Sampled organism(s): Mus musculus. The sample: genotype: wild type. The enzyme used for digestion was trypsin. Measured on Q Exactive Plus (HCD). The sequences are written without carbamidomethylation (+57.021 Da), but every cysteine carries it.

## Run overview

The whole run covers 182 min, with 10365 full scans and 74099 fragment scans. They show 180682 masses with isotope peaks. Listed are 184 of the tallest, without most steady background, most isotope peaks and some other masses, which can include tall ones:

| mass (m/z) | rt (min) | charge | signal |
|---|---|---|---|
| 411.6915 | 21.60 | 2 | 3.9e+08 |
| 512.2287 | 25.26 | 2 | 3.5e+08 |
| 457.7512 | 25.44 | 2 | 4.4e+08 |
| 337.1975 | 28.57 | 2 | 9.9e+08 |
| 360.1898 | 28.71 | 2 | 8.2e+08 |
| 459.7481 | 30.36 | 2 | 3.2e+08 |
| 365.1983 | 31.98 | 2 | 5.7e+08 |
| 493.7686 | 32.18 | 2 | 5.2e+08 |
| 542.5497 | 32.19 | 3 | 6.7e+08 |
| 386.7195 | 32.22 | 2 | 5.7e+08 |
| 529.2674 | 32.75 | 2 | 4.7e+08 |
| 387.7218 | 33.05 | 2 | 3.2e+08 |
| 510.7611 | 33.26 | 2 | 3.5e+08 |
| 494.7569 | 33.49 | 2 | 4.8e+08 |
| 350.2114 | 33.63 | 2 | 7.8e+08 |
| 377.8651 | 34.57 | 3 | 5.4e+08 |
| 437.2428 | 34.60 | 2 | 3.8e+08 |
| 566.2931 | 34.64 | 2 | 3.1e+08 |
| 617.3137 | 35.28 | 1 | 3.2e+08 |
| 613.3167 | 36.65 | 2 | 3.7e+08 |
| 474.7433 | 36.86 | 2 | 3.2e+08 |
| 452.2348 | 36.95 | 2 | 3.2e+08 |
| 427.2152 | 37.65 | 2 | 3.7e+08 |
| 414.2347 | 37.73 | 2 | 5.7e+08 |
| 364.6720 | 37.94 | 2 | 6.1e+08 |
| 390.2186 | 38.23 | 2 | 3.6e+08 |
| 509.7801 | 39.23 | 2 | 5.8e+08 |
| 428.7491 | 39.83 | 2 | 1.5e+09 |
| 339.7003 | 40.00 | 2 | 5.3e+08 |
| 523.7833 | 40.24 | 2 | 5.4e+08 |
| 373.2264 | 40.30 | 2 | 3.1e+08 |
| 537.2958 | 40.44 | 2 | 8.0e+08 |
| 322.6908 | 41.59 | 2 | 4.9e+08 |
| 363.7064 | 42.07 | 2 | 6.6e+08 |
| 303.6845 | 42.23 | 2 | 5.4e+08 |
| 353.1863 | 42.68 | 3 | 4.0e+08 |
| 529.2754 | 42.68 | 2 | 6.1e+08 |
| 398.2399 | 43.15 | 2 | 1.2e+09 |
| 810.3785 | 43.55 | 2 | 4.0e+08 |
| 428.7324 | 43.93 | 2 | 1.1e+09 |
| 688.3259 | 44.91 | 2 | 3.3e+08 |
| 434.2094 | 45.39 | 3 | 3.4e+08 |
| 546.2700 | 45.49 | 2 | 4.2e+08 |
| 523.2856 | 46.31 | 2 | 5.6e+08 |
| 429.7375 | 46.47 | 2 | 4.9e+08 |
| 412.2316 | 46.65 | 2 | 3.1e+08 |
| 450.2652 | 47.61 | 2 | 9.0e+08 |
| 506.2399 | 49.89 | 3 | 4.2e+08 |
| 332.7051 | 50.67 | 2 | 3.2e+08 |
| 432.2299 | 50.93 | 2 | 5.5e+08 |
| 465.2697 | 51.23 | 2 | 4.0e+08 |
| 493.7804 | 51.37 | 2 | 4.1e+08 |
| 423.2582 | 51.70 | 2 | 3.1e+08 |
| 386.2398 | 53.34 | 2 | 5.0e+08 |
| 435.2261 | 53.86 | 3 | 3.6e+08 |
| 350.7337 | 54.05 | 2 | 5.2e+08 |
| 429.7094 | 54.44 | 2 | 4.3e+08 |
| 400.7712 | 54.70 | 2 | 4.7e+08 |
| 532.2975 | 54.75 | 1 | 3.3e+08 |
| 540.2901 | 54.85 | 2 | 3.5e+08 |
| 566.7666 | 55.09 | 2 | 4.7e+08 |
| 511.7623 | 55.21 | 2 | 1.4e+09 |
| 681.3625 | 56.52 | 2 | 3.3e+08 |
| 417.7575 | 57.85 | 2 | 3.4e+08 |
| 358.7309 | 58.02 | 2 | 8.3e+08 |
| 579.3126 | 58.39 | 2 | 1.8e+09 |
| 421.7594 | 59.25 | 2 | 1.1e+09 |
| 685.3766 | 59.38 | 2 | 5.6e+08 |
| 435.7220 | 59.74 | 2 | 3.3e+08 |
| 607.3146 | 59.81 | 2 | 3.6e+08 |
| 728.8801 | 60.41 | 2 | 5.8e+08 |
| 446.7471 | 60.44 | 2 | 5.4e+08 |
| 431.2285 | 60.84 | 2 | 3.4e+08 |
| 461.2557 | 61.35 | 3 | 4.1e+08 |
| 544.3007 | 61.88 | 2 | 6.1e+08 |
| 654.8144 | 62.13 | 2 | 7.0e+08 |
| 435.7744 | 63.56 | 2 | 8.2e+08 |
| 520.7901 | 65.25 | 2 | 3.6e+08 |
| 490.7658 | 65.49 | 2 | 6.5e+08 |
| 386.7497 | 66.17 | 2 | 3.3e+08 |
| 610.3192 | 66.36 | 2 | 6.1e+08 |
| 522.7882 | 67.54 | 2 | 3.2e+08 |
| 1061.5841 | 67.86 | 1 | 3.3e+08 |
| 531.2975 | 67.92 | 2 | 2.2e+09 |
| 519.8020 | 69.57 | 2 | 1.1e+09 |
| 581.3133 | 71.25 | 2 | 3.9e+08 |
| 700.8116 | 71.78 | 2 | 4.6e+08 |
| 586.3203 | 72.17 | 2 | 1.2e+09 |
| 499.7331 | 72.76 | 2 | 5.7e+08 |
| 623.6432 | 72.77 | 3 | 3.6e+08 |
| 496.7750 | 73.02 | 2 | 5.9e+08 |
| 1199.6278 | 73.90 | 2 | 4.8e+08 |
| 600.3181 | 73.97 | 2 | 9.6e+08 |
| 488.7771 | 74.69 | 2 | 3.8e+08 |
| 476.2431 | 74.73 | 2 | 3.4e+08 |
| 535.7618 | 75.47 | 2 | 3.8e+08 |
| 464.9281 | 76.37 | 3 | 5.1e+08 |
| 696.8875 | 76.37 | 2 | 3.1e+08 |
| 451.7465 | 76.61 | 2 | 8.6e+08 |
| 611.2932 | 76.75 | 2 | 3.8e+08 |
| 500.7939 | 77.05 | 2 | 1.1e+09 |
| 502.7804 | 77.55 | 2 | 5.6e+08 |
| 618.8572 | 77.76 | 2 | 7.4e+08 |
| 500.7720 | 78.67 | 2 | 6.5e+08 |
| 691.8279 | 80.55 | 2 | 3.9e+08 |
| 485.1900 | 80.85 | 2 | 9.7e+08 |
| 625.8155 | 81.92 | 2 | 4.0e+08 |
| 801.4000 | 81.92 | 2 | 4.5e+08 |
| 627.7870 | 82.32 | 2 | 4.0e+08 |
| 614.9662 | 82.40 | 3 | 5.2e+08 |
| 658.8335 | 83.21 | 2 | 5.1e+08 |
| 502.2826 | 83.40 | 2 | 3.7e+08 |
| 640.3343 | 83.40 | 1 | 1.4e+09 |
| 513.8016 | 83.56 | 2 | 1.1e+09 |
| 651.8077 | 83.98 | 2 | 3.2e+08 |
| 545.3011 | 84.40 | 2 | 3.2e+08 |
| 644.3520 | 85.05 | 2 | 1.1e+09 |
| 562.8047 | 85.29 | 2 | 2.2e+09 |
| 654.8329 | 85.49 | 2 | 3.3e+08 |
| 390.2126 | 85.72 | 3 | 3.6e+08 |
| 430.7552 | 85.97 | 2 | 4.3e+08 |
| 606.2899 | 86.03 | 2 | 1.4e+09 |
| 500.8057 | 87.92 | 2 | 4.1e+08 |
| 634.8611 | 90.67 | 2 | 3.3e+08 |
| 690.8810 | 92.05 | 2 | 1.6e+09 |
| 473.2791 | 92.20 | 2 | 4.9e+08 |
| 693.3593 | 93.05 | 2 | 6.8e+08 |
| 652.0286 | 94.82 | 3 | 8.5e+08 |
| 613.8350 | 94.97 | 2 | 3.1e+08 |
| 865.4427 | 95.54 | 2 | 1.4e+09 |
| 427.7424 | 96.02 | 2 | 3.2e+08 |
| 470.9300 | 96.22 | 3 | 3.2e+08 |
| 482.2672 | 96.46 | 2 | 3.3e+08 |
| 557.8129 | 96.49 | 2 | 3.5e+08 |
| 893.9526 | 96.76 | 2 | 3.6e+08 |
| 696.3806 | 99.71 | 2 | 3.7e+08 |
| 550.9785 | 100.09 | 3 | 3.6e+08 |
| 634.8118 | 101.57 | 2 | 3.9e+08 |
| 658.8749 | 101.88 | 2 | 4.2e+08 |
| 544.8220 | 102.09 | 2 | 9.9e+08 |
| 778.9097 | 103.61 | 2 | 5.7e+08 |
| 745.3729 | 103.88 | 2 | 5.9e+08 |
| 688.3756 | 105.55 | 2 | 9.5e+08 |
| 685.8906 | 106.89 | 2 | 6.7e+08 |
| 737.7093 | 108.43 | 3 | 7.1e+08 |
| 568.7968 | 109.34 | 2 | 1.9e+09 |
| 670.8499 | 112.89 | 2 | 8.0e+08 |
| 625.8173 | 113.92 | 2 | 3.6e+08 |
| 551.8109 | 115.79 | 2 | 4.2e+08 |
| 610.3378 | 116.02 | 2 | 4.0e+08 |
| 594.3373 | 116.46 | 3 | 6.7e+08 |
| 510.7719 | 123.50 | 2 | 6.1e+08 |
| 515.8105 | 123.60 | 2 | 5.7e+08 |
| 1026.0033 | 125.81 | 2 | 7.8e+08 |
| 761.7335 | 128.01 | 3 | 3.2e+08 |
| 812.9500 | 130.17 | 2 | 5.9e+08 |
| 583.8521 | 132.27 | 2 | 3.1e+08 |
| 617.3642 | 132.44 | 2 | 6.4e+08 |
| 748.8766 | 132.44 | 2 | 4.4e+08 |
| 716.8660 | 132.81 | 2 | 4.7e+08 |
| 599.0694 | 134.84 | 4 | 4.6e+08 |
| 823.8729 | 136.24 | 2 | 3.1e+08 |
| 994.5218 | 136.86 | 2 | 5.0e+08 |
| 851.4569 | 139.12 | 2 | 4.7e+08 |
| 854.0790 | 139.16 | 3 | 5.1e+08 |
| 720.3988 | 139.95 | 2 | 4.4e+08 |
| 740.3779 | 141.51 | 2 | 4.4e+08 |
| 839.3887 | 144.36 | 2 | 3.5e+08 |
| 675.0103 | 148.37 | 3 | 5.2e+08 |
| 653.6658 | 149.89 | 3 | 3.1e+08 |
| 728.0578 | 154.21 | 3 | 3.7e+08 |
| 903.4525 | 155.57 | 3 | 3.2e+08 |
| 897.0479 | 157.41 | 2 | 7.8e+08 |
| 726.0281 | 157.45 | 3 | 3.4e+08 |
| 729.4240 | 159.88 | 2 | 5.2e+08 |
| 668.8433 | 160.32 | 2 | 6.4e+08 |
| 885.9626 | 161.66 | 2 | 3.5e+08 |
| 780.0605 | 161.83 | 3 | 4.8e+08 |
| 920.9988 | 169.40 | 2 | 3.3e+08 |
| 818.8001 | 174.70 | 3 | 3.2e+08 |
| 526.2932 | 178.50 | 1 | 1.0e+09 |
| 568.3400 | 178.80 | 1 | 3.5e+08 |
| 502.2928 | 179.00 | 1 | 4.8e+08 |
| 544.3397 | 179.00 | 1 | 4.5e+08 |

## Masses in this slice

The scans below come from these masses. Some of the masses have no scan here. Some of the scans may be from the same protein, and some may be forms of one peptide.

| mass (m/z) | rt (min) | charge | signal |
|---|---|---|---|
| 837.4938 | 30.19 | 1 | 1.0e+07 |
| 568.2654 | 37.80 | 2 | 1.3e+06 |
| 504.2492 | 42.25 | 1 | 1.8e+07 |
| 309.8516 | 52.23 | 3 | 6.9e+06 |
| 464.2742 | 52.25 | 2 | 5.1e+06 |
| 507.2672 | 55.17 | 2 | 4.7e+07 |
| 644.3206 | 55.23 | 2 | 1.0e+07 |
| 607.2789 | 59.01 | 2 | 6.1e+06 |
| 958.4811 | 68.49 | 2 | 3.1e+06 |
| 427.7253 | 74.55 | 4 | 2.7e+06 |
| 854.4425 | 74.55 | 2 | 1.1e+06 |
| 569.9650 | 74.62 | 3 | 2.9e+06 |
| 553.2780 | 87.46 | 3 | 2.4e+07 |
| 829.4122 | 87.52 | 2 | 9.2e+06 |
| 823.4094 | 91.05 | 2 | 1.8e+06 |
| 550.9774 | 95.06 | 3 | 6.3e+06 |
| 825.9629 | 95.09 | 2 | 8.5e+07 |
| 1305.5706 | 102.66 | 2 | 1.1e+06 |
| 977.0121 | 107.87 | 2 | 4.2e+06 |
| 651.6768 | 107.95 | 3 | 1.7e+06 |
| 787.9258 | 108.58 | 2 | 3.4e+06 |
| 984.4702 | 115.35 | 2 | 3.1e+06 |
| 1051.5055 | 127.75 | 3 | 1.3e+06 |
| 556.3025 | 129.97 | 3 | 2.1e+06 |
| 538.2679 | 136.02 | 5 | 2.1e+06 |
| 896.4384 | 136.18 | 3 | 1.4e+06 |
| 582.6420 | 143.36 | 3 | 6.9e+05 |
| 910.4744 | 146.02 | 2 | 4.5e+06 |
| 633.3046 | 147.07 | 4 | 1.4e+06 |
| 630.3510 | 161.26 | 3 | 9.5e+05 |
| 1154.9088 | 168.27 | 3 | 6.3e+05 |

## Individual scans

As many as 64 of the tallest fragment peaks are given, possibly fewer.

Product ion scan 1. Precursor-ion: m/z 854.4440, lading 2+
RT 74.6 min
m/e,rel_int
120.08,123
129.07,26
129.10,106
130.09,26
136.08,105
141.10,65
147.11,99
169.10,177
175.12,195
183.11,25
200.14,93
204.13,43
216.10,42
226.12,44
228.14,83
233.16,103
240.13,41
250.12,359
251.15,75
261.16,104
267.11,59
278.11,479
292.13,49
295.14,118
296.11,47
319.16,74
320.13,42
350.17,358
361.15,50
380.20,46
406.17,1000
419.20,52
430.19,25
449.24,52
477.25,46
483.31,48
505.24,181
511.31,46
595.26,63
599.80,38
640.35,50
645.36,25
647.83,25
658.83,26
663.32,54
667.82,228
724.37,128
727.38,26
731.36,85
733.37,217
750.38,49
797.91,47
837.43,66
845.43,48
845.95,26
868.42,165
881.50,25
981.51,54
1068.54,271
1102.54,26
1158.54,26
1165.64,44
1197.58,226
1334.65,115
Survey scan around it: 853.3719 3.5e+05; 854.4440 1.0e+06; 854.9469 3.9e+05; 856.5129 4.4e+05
Ranked matches: {"LFLHESIHNEVVDR": "firm"}
Labelled peaks: 120.08 = imm(F), 175.12 = y1, 233.16 = a2, 261.16 = b2, 483.31 = a4, 511.31 = b4, 640.35 = b5, 658.83 = y11-H2O 2+, 667.82 = y11 2+, 724.37 = y12 2+, 727.38 = b6, 731.36 = y6, 797.91 = y13 2+, 845.43 = precursor-H2O 2+, 845.95 = precursor-NH3 2+, 868.42 = y7, 981.51 = y8, 1068.54 = y9, 1197.58 = y10, 1334.65 = y11

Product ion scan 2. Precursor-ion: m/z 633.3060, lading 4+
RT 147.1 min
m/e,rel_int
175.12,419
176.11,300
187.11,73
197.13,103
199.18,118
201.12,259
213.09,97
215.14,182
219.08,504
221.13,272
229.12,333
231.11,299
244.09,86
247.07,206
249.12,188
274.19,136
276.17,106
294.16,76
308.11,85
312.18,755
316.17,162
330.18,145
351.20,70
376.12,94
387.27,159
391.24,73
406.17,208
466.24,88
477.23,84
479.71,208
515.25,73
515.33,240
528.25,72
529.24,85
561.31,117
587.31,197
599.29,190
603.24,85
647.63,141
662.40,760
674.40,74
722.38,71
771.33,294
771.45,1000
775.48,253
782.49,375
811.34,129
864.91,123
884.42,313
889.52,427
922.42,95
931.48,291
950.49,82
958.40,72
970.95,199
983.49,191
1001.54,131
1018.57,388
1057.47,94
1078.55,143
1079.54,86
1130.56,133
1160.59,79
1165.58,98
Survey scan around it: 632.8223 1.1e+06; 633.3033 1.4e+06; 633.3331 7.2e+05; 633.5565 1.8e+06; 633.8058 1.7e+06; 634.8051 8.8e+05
Ranked matches: {"FTVELPDCSLTHFVLGDATDHR": "firm"}
Labelled peaks: 175.12 = y1, 221.13 = a2, 231.11 = b2-H2O, 244.09 = int(GDA), 249.12 = b2, 312.18 = y2, 330.18 = b3-H2O, 477.23 = b4, 528.25 = y4, 599.29 = y5, 647.63 = y17 3+, 771.33 = y7, 864.91 = y15 2+, 884.42 = y8, 922.42 = y16 2+, 970.95 = y17 2+, 983.49 = y9, 1130.56 = y10
Probable second peptide in the scan: DMENLFQLVR (2+), giving 247.07 = b2, 274.19 = y2, 376.12 = b3, 387.27 = y3, 515.33 = y4, 603.24 = b5, 662.40 = y5, 775.48 = y6, 889.52 = y7, 1018.57 = y8

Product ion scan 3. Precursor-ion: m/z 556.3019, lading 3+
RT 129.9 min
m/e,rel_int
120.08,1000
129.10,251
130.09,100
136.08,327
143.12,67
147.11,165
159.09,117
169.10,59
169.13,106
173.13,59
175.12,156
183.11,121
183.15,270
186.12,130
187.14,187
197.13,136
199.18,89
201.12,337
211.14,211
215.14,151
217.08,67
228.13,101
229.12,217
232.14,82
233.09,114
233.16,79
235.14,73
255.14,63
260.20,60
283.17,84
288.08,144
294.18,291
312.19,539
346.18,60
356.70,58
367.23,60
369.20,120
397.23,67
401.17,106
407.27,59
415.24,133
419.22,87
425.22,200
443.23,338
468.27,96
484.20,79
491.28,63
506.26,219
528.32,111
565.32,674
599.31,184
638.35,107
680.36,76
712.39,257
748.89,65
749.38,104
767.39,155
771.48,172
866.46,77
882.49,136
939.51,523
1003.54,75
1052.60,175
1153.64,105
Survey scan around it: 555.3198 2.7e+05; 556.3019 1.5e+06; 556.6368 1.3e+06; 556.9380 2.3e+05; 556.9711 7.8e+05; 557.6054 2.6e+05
Ranked matches: {"IDGDITLGGLFPVHGR": "firm"}
Labelled peaks: 120.08 = imm(F), 169.13 = int(PV-CO), 175.12 = y1, 187.14 = int(IT-CO), 197.13 = int(PV), 201.12 = a2, 215.14 = int(IT), 228.13 = int(LGG), 229.12 = b2, 232.14 = y2, 283.17 = y5 2+, 288.08 = int(DGD), 356.70 = y6 2+, 369.20 = y3, 401.17 = b4, 415.24 = int(GLFP), 565.32 = y5, 712.39 = y6, 767.39 = b8-H2O, 882.49 = y8, 939.51 = y9, 1052.60 = y10, 1153.64 = y11

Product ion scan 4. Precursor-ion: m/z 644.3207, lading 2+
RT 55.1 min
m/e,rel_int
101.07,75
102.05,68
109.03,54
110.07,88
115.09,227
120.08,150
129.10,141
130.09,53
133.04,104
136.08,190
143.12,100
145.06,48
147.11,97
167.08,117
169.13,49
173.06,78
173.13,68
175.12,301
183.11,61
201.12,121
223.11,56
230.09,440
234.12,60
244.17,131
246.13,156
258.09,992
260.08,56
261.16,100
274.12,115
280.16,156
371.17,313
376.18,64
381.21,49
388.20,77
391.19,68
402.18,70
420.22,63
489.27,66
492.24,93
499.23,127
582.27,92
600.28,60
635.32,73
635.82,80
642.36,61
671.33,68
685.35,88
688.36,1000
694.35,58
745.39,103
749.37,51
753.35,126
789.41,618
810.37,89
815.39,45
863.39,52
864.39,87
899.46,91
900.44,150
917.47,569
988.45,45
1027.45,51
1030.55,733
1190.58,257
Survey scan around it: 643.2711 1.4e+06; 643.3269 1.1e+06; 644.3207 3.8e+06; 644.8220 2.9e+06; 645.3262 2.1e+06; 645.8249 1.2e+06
Ranked matches: {"PCLQTPVTSER": "firm"}
Labelled peaks: 101.07 = imm(Q), 102.05 = imm(E), 133.04 = imm(C(cam)), 173.13 = int(VT-CO), 175.12 = y1, 183.11 = int(VT-H2O), 201.12 = int(VT), 230.09 = a2, 246.13 = int(CL-CO), 258.09 = b2, 274.12 = int(CL), 371.17 = b3, 391.19 = y3, 402.18 = int(CLQ), 492.24 = y4, 499.23 = b4, 582.27 = b5-H2O, 600.28 = b5, 635.32 = precursor-H2O 2+, 635.82 = precursor-H2O 2+ isotope, 671.33 = y6-NH3, 688.36 = y6, 789.41 = y7, 899.46 = y8-H2O, 900.44 = y8-NH3, 917.47 = y8, 1030.55 = y9, 1190.58 = y10

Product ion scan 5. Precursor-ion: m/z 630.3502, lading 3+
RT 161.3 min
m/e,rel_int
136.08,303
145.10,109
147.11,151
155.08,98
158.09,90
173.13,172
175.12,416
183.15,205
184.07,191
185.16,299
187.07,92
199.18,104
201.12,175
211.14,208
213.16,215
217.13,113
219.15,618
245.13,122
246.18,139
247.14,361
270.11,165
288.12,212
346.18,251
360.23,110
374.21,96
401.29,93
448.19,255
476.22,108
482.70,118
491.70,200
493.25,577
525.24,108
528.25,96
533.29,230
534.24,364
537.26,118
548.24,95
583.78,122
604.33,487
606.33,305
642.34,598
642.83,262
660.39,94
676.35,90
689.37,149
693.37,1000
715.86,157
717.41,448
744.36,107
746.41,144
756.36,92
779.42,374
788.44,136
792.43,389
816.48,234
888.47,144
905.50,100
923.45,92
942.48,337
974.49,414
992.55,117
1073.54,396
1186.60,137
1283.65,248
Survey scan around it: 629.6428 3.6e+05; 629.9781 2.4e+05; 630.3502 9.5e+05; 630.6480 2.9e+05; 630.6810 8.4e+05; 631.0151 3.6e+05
Ranked matches: {"FPAPLYVGEVVLASAEVK": "firm"}
Labelled peaks: 136.08 = imm(Y), 147.11 = y1, 217.13 = a2, 245.13 = b2, 246.18 = y2, 270.11 = int(SAE-H2O), 288.12 = int(SAE), 374.21 = int(PLY), 533.29 = y5, 604.33 = y6, 689.37 = b6, 717.41 = y7, 788.44 = b7, 816.48 = y8, 974.49 = b9

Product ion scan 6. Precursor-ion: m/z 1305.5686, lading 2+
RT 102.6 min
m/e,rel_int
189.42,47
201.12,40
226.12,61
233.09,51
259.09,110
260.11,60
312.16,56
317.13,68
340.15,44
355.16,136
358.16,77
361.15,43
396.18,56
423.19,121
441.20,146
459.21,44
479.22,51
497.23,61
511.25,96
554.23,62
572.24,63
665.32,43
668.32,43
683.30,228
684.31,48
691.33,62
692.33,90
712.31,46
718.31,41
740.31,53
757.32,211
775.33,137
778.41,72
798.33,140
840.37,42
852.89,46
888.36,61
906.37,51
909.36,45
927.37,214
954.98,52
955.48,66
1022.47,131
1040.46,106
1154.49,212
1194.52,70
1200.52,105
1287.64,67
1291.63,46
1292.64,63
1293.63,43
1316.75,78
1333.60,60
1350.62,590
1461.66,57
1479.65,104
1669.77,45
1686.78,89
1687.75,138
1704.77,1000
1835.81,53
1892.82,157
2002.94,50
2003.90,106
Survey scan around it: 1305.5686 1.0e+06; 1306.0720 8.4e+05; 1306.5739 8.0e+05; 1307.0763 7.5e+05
Ranked matches: {"EEVTMQGMPQEPVNIEDGDNYSK": "firm"}
Labelled peaks: 201.12 = int(VT), 226.12 = int(PQ), 233.09 = int(TM), 259.09 = b2, 260.11 = int(MQ), 317.13 = int(MQG), 340.15 = b3-H2O, 355.16 = int(PQE), 358.16 = b3, 361.15 = int(TMQ), 441.20 = b4-H2O, 459.21 = b4, 511.25 = y4, 572.24 = b5-H2O, 665.32 = int(PQEPVN), 668.32 = int(PVNIED), 683.30 = y6, 718.31 = b6, 757.32 = b7-H2O, 775.33 = b7, 798.33 = y7, 852.89 = y15 2+, 888.36 = b8-H2O, 906.37 = b8, 909.36 = y8-H2O, 927.37 = y8, 1040.46 = y9, 1154.49 = y10, 1333.60 = y12-NH3, 1350.62 = y12, 1461.66 = y13-H2O, 1479.65 = y13, 1686.78 = y15-H2O, 1687.75 = y15-NH3, 1704.77 = y15, 1835.81 = y16, 1892.82 = y17

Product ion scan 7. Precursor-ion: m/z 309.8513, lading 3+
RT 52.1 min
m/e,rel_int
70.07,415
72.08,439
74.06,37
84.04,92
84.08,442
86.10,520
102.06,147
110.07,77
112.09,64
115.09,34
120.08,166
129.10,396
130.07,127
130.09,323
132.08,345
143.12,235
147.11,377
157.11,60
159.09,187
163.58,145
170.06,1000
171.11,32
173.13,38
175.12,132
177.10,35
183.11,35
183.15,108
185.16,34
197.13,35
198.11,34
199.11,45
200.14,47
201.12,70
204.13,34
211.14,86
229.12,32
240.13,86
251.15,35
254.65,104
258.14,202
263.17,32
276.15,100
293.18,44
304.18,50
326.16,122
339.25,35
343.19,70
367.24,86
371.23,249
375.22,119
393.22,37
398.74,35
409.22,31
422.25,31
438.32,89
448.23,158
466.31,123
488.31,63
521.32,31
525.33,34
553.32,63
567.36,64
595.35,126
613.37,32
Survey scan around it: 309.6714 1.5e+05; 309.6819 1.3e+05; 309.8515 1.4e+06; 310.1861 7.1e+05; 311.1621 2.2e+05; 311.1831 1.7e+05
Ranked matches: {"WRPLVEK": "firm"}
Labelled peaks: 70.07 = imm(P), 72.08 = imm(V), 74.06 = y1 2+, 84.04 = imm(E-H2O), 84.08 = imm(K-NH3), 86.10 = imm(L/I), 102.06 = imm(E), 112.09 = imm(R-NH3), 129.10 = y1-H2O, 130.09 = y1-NH3, 147.11 = y1, 159.09 = imm(W), 163.58 = b2-NH3 2+, 183.15 = int(PL-CO), 201.12 = int(VE-CO), 211.14 = int(PL), 229.12 = int(VE), 258.14 = y2-H2O, 276.15 = y2, 293.18 = y5 2+, 304.18 = precursor-NH3 3+, 326.16 = b2-NH3, 343.19 = b2, 367.24 = int(RPL), 371.23 = y6 2+, 375.22 = y3, 466.31 = int(RPLV), 488.31 = y4, 525.33 = a4, 553.32 = b4

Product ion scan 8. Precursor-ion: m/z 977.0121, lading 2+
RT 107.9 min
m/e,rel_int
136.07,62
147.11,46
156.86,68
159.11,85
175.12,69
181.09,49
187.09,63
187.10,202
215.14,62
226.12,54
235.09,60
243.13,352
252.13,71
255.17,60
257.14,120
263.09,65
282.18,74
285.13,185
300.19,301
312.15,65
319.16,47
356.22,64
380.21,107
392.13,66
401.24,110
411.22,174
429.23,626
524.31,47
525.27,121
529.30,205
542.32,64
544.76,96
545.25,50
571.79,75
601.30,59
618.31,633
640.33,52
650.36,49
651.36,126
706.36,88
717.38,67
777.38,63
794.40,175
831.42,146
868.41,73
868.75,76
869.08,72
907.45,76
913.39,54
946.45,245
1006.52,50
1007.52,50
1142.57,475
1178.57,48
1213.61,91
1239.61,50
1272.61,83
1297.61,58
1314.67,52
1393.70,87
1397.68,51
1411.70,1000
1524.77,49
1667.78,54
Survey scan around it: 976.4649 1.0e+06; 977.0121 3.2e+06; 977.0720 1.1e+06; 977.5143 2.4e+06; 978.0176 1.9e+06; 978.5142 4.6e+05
Ranked matches: {"SVIEIPTAPVDNVPSAESK": "firm"}
Labelled peaks: 147.11 = y1, 159.11 = a2, 187.10 = b2, 215.14 = int(IE-CO), 243.13 = int(IE), 282.18 = b3-H2O, 300.19 = b3, 312.15 = int(PVD), 356.22 = int(IEI), 401.24 = a4, 411.22 = b4-H2O, 429.23 = b4, 524.31 = b5-H2O, 525.27 = int(PVDNV), 542.32 = b5, 571.79 = y11 2+, 618.31 = y6, 706.36 = y14 2+, 717.38 = y7, 831.42 = y8, 946.45 = y9, 1142.57 = y11, 1213.61 = y12, 1297.61 = y13-NH3, 1314.67 = y13, 1393.70 = y14-H2O, 1411.70 = y14, 1524.77 = y15

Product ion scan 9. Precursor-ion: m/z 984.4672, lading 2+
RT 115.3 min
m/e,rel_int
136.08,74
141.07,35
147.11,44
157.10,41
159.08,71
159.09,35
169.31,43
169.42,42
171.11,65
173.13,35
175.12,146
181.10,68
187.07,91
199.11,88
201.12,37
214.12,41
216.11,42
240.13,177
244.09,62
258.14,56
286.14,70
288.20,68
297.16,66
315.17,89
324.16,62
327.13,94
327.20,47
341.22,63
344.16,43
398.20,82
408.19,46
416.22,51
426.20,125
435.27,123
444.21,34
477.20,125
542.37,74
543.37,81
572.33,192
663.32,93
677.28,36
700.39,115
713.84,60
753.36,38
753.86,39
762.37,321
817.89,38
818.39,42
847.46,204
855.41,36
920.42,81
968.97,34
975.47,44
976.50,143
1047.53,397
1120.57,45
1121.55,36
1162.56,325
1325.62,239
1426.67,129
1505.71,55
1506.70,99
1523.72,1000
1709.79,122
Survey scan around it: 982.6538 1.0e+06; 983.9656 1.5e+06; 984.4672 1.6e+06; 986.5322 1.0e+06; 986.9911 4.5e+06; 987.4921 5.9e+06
Ranked matches: unidentified

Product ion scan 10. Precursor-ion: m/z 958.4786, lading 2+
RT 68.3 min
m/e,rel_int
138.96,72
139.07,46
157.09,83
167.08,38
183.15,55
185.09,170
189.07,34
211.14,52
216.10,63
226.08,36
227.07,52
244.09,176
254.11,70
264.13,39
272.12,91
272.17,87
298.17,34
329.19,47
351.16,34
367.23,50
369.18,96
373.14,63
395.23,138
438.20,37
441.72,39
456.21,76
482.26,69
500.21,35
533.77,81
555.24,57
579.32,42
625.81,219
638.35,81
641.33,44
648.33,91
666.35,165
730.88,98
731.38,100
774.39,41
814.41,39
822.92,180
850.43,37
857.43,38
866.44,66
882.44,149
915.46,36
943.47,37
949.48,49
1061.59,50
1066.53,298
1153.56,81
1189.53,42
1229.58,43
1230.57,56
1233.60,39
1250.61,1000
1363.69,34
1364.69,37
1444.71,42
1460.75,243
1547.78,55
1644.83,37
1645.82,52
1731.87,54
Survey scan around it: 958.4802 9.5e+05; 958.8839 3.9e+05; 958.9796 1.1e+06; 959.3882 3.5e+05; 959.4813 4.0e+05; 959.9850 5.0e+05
Ranked matches: {"SPSPSPLPSPSPGSGPSAGPR": "firm"}
Labelled peaks: 157.09 = a2, 167.08 = b2-H2O, 185.09 = b2, 216.10 = int(SAG), 254.11 = b3-H2O, 272.12 = b3, 272.17 = y2, 329.19 = y3, 351.16 = b4-H2O, 369.18 = b4, 395.23 = int(PSPL), 438.20 = b5-H2O, 441.72 = y10 2+, 456.21 = b5, 533.77 = y12 2+, 625.81 = y14 2+, 638.35 = a7, 641.33 = y7, 648.33 = b7-H2O, 666.35 = b7, 730.88 = y16 2+, 731.38 = y16 2+ isotope, 774.39 = y17 2+, 814.41 = y18-NH3 2+, 822.92 = y18 2+, 850.43 = b9, 857.43 = y19-H2O 2+, 866.44 = y19 2+, 882.44 = y10, 949.48 = precursor-H2O 2+, 1066.53 = y12, 1153.56 = y13, 1233.60 = y14-NH3, 1250.61 = y14, 1363.69 = y15, 1364.69 = y15 isotope, 1460.75 = y16, 1547.78 = y17, 1644.83 = y18, 1731.87 = y19

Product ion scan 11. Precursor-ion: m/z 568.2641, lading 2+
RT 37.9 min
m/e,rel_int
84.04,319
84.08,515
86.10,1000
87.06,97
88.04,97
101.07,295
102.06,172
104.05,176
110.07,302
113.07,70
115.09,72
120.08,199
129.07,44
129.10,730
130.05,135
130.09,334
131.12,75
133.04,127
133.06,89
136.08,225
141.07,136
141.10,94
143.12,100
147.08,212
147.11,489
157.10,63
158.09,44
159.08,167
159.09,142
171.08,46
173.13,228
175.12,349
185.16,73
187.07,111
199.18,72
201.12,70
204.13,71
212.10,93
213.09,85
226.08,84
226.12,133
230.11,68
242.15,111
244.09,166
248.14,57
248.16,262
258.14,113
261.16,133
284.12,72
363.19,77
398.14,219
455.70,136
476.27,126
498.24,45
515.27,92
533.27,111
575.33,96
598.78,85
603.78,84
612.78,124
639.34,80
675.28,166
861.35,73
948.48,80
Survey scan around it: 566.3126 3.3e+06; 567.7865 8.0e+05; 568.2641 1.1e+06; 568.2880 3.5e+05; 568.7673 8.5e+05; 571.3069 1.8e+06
Ranked matches: {"EREEMWQK": "good"}
Labelled peaks: 84.04 = imm(E-H2O), 84.08 = imm(K-NH3), 101.07 = imm(Q), 102.06 = a1, 104.05 = imm(M), 129.10 = y1-H2O, 130.09 = y1-NH3, 147.11 = y1, 159.09 = imm(W), 258.14 = y2-NH3, 675.28 = b5, 861.35 = b6

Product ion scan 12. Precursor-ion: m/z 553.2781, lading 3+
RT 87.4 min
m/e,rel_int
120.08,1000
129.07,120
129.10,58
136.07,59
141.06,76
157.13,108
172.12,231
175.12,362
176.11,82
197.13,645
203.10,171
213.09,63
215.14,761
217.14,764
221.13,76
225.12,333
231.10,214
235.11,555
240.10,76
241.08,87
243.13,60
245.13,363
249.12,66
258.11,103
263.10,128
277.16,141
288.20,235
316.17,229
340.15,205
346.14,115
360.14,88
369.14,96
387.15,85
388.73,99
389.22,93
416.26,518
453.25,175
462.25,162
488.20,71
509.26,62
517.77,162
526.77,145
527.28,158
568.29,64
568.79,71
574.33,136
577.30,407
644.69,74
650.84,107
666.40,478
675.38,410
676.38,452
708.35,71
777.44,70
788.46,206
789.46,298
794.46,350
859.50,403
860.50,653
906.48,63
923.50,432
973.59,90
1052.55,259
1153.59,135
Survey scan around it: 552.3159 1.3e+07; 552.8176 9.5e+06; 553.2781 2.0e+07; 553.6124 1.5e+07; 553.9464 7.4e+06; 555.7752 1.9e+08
Ranked matches: {"ELDFTEEQIHQIR": "firm"}
Labelled peaks: 120.08 = imm(F), 175.12 = y1, 203.10 = int(TE-CO), 213.09 = int(TE-H2O), 215.14 = a2, 221.13 = int(FT-CO), 225.12 = b2-H2O, 231.10 = int(TE), 235.11 = int(DF-CO), 240.10 = int(EQ-H2O), 243.13 = b2, 249.12 = int(FT), 258.11 = int(EQ), 263.10 = int(DF), 277.16 = y4 2+, 288.20 = y2, 340.15 = b3-H2O, 360.14 = int(TEE), 369.14 = int(EEQ-H2O), 387.15 = int(EEQ), 389.22 = y6-NH3 2+, 416.26 = y3, 453.25 = y7-H2O 2+, 462.25 = y7 2+, 488.20 = int(TEEQ), 517.77 = y8-H2O 2+, 526.77 = y8 2+, 568.29 = y9-H2O 2+, 568.79 = y9-NH3 2+, 577.30 = y9 2+, 650.84 = y10 2+, 666.40 = y5, 708.35 = y11 2+, 777.44 = y6-NH3, 794.46 = y6, 906.48 = y7-NH3, 923.50 = y7, 1052.55 = y8, 1153.59 = y9

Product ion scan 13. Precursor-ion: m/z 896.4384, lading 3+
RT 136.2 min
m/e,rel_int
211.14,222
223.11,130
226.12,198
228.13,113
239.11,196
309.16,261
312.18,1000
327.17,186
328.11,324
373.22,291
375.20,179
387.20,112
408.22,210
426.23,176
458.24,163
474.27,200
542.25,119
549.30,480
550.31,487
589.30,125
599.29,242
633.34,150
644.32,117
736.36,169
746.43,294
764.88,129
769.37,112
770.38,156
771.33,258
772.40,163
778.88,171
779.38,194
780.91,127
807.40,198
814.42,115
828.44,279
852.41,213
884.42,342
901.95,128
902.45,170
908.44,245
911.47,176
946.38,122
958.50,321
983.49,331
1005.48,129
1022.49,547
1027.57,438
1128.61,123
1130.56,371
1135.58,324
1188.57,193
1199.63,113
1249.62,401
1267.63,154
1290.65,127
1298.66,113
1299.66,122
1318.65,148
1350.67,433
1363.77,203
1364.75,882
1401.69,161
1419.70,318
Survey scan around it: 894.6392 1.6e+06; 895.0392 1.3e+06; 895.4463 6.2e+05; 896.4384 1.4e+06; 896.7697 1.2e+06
Ranked matches: {"RFTVELPDCSLTHFVLGDATDHR as its M+1 isotope": "firm"}
Labelled peaks: 312.18 = y2, 599.29 = y5, 633.34 = b5, 746.43 = b6, 770.38 = b13-NH3 2+, 771.33 = y7, 778.88 = b13 2+, 779.38 = b13 2+ isotope, 852.41 = b14 2+, 884.42 = y8, 901.95 = b15 2+, 902.45 = b15 2+ isotope, 958.50 = b8, 983.49 = y9, 1130.56 = y10, 1249.62 = y11-H2O, 1267.63 = y11, 1290.65 = a11, 1318.65 = b11, 1350.67 = y12-H2O, 1401.69 = b12-H2O, 1419.70 = b12

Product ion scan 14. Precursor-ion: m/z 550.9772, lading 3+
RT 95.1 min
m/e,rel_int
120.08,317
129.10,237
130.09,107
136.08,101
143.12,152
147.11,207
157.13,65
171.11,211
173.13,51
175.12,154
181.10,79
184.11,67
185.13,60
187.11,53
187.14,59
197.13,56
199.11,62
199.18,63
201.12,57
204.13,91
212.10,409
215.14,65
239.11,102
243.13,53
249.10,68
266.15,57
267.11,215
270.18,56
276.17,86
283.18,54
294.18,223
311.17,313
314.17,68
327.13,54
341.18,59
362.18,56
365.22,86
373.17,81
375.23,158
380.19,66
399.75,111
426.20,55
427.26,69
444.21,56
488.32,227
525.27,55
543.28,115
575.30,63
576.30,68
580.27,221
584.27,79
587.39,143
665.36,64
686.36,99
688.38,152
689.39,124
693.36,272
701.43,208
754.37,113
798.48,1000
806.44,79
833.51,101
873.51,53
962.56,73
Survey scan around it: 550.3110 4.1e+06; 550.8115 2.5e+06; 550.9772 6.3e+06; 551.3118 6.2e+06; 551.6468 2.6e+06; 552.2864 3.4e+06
Ranked matches: {"VAVSADPNVPNVIVTR": "firm"}
Labelled peaks: 143.12 = a2, 171.11 = b2, 175.12 = y1, 270.18 = b3, 276.17 = y2, 311.17 = int(PNV), 327.13 = int(DPN), 373.17 = int(VSAD), 375.23 = y3, 399.75 = y7 2+, 426.20 = int(DPNV), 488.32 = y4, 525.27 = b6-H2O, 543.28 = b6, 587.39 = y5, 701.43 = y6, 754.37 = b8, 798.48 = y7

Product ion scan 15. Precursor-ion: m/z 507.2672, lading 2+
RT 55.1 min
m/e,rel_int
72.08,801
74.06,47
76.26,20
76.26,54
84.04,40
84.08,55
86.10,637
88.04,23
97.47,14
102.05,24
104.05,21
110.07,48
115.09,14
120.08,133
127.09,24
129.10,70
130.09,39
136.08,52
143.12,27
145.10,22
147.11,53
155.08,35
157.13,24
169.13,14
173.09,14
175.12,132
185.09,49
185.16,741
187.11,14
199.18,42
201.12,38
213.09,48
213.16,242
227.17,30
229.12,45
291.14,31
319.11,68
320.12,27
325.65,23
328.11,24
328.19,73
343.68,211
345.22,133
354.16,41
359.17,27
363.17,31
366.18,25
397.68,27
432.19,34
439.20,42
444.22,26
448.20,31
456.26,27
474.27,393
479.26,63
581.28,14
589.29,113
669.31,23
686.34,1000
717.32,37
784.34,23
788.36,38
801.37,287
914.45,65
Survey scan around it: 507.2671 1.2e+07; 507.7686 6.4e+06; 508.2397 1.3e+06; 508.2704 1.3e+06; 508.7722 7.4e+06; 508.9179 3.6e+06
Ranked matches: no confident match

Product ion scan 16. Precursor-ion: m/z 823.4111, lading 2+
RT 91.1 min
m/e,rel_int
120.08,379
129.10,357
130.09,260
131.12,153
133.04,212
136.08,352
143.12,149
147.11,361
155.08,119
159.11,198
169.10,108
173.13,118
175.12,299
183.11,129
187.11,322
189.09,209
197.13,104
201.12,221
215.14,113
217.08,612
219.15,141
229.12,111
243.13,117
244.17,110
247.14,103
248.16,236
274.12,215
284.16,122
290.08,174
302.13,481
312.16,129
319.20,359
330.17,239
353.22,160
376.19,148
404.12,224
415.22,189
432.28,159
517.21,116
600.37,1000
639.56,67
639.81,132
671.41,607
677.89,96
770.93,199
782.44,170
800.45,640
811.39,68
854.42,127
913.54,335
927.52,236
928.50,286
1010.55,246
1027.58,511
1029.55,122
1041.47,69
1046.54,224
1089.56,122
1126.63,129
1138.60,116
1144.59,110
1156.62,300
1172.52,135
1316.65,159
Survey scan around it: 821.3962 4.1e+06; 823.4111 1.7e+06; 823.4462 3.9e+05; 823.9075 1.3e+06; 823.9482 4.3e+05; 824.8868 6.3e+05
Ranked matches: {"SELCENLEAPALATK": "firm"}
Labelled peaks: 129.10 = y1-H2O, 130.09 = y1-NH3, 133.04 = imm(C(cam)), 147.11 = y1, 169.10 = int(AP), 189.09 = a2, 215.14 = int(EL-CO), 217.08 = b2, 243.13 = int(EL), 248.16 = y2, 274.12 = int(LC), 290.08 = int(CE), 312.16 = b3-H2O, 319.20 = y3, 330.17 = b3, 353.22 = int(APAL), 404.12 = int(CEN), 432.28 = y4, 517.21 = int(LCEN), 600.37 = y6, 671.41 = y7, 782.44 = y8-H2O, 800.45 = y8, 913.54 = y9, 1010.55 = y10-NH3, 1027.58 = y10, 1138.60 = y11-H2O, 1156.62 = y11, 1316.65 = y12

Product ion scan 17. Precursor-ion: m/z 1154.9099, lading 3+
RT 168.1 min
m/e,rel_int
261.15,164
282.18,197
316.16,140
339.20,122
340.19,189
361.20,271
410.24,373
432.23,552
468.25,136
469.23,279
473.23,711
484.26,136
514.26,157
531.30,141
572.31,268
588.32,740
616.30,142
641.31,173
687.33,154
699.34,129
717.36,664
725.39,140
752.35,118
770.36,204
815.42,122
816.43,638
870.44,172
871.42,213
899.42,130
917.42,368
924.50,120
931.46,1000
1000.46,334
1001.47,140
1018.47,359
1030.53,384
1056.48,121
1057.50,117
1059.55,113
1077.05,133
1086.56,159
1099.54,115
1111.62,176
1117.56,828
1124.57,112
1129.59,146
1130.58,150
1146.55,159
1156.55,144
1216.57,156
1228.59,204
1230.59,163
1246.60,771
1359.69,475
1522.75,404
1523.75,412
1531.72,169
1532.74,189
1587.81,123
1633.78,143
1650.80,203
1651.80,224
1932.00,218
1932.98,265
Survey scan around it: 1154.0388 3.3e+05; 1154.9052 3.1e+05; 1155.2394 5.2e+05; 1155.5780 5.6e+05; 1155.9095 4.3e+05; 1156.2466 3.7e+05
Ranked matches: {"AETPIEEFTPTPAFPALQYLESVDVEGVAWR": "firm"}
Labelled peaks: 282.18 = int(PAL), 316.16 = int(PAF), 340.19 = int(PIE), 361.20 = y2, 410.24 = int(PALQ), 432.23 = y3, 469.23 = int(PIEE), 484.26 = int(PAFPA), 514.26 = int(PTPAF), 531.30 = y4, 588.32 = y5, 616.30 = int(PIEEF), 641.31 = b6, 717.36 = y6, 770.36 = b7, 816.43 = y7, 899.42 = b8-H2O, 917.42 = b8, 931.46 = y8, 1000.46 = b9-H2O, 1018.47 = b9, 1030.53 = y9, 1099.54 = y10-H2O, 1117.56 = y10, 1216.57 = b11, 1228.59 = y11-H2O, 1246.60 = y11, 1359.69 = y12, 1522.75 = y13, 1523.75 = y27-H2O 2+, 1531.72 = b14, 1532.74 = b14 isotope, 1633.78 = y14-NH3, 1650.80 = y14, 1651.80 = y14 isotope

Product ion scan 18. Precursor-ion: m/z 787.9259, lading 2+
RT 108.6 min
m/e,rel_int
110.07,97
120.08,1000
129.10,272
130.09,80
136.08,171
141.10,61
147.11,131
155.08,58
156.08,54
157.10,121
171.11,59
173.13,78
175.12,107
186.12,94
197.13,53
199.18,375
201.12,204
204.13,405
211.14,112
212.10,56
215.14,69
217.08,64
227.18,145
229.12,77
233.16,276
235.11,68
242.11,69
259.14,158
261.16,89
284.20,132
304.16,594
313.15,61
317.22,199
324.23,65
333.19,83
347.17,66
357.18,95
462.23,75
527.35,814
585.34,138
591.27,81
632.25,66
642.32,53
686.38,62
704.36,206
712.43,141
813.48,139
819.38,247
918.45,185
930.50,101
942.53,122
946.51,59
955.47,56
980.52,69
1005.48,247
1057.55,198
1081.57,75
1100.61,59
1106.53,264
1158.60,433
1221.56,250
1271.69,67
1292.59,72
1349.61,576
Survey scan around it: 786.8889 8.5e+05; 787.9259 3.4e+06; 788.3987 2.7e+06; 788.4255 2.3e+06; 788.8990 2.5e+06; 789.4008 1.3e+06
Ranked matches: {"GVFITN[Deamidated]ETGQPLIGK": "firm"}
Labelled peaks: 120.08 = imm(F), 129.10 = a2, 130.09 = y1-NH3, 147.11 = y1, 157.10 = b2, 171.11 = int(IG), 186.12 = y2-H2O, 197.13 = int(IT-H2O), 199.18 = int(LI-CO), 204.13 = y2, 211.14 = int(PL), 215.14 = int(IT), 217.08 = int(TN[Deamidated]), 227.18 = int(LI), 233.16 = int(FI-CO), 261.16 = int(FI), 284.20 = int(LIG), 304.16 = b3, 317.22 = y3, 324.23 = int(PLI), 527.35 = y5, 712.43 = y7, 813.48 = y8, 942.53 = y9, 1057.55 = y10, 1158.60 = y11, 1271.69 = y12

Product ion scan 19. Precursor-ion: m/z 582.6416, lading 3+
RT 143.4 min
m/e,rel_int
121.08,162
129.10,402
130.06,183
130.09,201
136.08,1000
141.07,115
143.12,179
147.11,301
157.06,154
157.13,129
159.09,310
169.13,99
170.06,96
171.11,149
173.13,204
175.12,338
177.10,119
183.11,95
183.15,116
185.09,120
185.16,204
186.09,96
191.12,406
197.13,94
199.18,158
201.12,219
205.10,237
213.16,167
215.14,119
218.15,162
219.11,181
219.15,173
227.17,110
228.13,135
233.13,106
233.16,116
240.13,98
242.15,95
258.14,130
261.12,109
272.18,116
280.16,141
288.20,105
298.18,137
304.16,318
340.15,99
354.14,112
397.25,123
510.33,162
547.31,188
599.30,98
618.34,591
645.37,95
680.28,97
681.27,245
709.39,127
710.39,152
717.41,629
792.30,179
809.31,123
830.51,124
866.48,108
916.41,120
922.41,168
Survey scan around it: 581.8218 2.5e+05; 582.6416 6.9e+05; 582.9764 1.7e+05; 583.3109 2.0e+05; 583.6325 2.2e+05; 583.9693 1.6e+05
Ranked matches: {"AFYSLGNYLVASEIAK": "good"}
Labelled peaks: 129.10 = y1-H2O, 130.09 = y1-NH3, 136.08 = imm(Y), 147.11 = y1, 191.12 = a2, 201.12 = y2-NH3, 218.15 = y2, 219.11 = b2, 240.13 = int(SLG-H2O), 258.14 = int(SLG), 547.31 = y5, 618.34 = y6, 717.41 = y7, 916.41 = b8

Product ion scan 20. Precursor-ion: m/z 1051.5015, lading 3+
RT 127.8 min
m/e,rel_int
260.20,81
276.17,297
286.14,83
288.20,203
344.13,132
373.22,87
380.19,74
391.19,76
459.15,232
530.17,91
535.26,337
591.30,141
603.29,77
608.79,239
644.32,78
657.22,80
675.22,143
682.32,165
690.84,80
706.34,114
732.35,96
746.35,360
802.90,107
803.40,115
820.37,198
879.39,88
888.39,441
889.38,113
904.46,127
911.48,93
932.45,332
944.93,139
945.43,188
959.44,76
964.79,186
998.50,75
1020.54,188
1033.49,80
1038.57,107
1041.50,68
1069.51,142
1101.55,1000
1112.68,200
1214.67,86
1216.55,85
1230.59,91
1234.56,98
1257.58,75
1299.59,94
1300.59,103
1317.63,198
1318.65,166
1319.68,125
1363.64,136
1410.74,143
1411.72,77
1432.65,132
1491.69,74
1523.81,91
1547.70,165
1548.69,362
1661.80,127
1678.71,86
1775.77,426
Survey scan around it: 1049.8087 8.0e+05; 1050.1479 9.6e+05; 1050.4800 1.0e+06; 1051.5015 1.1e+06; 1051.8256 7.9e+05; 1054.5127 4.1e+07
Ranked matches: {"RPYADESLHFFQIGQESNEEAISEDLK": "good"}
Labelled peaks: 260.20 = y2, 535.26 = b9 2+, 591.30 = y5, 603.29 = b5, 608.79 = b10 2+, 682.32 = b11 2+, 746.35 = b12 2+, 802.90 = b13 2+, 803.40 = b13 2+ isotope, 904.46 = y8, 932.45 = b8, 1069.51 = b9, 1234.56 = y11, 1363.64 = b11, 1491.69 = b12, 1548.69 = y14, 1661.80 = b14

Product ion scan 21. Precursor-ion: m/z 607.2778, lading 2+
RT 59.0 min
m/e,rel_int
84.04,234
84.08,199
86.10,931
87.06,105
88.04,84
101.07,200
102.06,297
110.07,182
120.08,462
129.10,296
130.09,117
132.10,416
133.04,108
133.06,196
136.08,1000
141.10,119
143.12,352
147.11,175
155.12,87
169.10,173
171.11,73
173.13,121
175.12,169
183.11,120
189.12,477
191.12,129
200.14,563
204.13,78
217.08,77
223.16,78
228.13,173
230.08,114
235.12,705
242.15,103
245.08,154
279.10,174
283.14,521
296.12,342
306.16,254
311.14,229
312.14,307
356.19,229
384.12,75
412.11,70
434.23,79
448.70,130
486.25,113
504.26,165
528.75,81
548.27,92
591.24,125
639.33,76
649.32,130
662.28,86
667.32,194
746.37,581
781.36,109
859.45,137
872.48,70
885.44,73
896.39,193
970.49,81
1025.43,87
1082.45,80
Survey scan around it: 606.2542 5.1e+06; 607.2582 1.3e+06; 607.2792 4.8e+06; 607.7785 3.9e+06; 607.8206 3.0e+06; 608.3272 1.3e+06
Ranked matches: {"PHAPTYNDEGL": "firm"}
Labelled peaks: 84.04 = imm(E-H2O), 86.10 = imm(L/I), 87.06 = imm(N), 88.04 = imm(D), 102.06 = imm(E), 110.07 = imm(H), 132.10 = y1, 136.08 = imm(Y), 171.11 = y2-H2O, 189.12 = y2, 235.12 = b2, 306.16 = b3, 448.70 = b8 2+, 486.25 = b5-H2O, 504.26 = b5, 591.24 = int(PTYND), 639.33 = a6, 667.32 = b6, 781.36 = b7, 896.39 = b8, 1025.43 = b9, 1082.45 = b10

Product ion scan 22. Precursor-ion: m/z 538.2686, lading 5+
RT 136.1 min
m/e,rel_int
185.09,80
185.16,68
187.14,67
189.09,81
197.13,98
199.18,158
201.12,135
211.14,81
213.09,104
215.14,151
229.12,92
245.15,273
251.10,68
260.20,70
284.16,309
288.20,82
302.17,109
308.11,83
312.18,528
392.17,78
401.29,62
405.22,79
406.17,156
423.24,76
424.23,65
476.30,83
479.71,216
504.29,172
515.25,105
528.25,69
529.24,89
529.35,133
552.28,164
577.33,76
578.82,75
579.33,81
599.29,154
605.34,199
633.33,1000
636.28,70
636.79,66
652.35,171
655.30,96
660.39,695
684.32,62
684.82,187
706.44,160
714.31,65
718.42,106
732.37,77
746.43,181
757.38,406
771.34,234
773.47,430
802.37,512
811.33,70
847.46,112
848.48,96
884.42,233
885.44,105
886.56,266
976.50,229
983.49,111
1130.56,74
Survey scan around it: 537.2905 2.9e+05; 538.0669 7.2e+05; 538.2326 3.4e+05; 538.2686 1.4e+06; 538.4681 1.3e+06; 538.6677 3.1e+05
Ranked matches: {"RFTVELPDCSLTHFVLGDATDHR as its M+1 isotope": "firm"}
Labelled peaks: 284.16 = int(SLT-H2O), 302.17 = int(SLT), 312.18 = y2, 405.22 = b3, 476.30 = a4, 504.29 = b4, 528.25 = y4, 599.29 = y5, 605.34 = a5, 633.33 = b5, 714.31 = y6, 718.42 = a6, 732.37 = y13-H2O 2+, 746.43 = b6, 771.34 = y7, 884.42 = y8, 983.49 = y9, 1130.56 = y10

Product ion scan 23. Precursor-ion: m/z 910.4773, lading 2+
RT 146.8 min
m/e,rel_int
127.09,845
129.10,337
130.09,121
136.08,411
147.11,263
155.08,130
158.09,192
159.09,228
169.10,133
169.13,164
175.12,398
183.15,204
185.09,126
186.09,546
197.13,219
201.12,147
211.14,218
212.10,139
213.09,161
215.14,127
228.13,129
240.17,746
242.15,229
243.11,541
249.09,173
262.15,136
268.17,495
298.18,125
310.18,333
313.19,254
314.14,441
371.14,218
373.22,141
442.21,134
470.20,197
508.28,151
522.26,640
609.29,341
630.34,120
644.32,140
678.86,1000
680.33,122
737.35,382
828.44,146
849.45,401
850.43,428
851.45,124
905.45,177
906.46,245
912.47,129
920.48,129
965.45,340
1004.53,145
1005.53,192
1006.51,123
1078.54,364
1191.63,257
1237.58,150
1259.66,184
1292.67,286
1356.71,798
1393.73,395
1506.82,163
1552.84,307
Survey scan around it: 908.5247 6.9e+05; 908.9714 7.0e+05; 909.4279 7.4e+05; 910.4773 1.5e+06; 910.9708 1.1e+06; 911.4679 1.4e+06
Ranked matches: {"NAGALTTLLDLGASPDYK": "firm"}
Labelled peaks: 129.10 = y1-H2O, 130.09 = y1-NH3, 136.08 = imm(Y), 147.11 = y1, 158.09 = a2, 186.09 = b2, 242.15 = int(GAL), 243.11 = b3, 310.18 = y2, 313.19 = int(AGAL), 314.14 = b4, 522.26 = y4, 609.29 = y5, 680.33 = y6, 737.35 = y7, 850.43 = y8, 965.45 = y9, 1078.54 = y10, 1191.63 = y11, 1292.67 = y12, 1393.73 = y13, 1506.82 = y14

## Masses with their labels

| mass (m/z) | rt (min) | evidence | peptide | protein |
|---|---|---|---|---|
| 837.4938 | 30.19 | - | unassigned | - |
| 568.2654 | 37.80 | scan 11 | EREEMWQK | Ppp2r5d |
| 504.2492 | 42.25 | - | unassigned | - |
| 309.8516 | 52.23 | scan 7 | WRPLVEK | Uqcc1 |
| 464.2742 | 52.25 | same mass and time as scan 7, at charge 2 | WRPLVEK | Uqcc1 |
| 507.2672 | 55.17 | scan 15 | unassigned | - |
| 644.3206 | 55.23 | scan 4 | PCLQTPVTSER | Ank2 |
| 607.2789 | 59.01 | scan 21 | PHAPTYNDEGL | Uqcc1 |
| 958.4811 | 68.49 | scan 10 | SPSPSPLPSPSPGSGPSAGPR | Shank3 |
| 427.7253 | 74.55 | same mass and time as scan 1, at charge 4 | LFLHESIHNEVVDR | Aldh7a1 |
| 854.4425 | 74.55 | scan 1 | LFLHESIHNEVVDR | Aldh7a1 |
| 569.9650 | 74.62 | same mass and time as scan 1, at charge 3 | LFLHESIHNEVVDR | Aldh7a1 |
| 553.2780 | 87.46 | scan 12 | ELDFTEEQIHQIR | Ank2 |
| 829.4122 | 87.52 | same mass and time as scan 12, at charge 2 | ELDFTEEQIHQIR | Ank2 |
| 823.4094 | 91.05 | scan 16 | SELCENLEAPALATK | Grm4 |
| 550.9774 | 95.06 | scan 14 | VAVSADPNVPNVIVTR | Arhgdia |
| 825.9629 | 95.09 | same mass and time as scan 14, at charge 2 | VAVSADPNVPNVIVTR | Arhgdia |
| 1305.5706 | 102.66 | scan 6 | EEVTMQGMPQEPVNIEDGDNYSK | Ank2 |
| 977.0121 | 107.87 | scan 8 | SVIEIPTAPVDNVPSAESK | Ank2 |
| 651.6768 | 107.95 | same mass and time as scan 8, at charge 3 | SVIEIPTAPVDNVPSAESK | Ank2 |
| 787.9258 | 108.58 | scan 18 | GVFITN[Deamidated]ETGQPLIGK | Gaa |
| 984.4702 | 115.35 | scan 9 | unassigned | - |
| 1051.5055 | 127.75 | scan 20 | RPYADESLHFFQIGQESNEEAISEDLK | Ank2 |
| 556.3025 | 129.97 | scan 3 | IDGDITLGGLFPVHGR | Grm4 |
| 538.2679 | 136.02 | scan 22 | RFTVELPDCSLTHFVLGDATDHR as its M+1 isotope | Cmpk2 |
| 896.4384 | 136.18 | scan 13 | RFTVELPDCSLTHFVLGDATDHR as its M+1 isotope | Cmpk2 |
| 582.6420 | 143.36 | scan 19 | AFYSLGNYLVASEIAK | Cmpk2 |
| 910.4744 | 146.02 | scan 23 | NAGALTTLLDLGASPDYK | Shank3 |
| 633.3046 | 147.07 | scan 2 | FTVELPDCSLTHFVLGDATDHR | Cmpk2 |
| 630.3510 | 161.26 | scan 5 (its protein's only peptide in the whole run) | FPAPLYVGEVVLASAEVK | Rpp14 (rests on one peptide) |
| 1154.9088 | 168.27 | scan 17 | AETPIEEFTPTPAFPALQYLESVDVEGVAWR | Shank3 |

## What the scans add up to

- Scans 2, 13, 19 and 22: 3 peptides of UMP-CMP kinase 2, mitochondrial (Cmpk2, Q3U5Q7). These scans cover residues 36-58 and 305-320 of its 447 residues.
- Scans 3 and 16: 2 peptides of Metabotropic glutamate receptor 4 (Grm4, Q68EF4). These scans cover residues 45-60 and 887-901 of its 912 residues.
- Scans 4, 6, 8, 12 and 20: 5 peptides of Ankyrin-2 (Ank2, Q8C8R3). These scans cover residues 3079-3105, 3236-3254, 3543-3555, 3752-3762 and 3857-3879 of its 3898 residues.
- Scans 7 and 21: 2 peptides of Ubiquinol-cytochrome c reductase complex assembly factor 1 (Uqcc1, Q9CWU6). These scans cover residues 271-277 and 285-295 of its 295 residues.
- Scans 10, 17 and 23: 3 peptides of SH3 and multiple ankyrin repeat domains protein 3 (Shank3, Q4ACU6). These scans cover residues 195-212, 590-620 and 1636-1656 of its 1730 residues.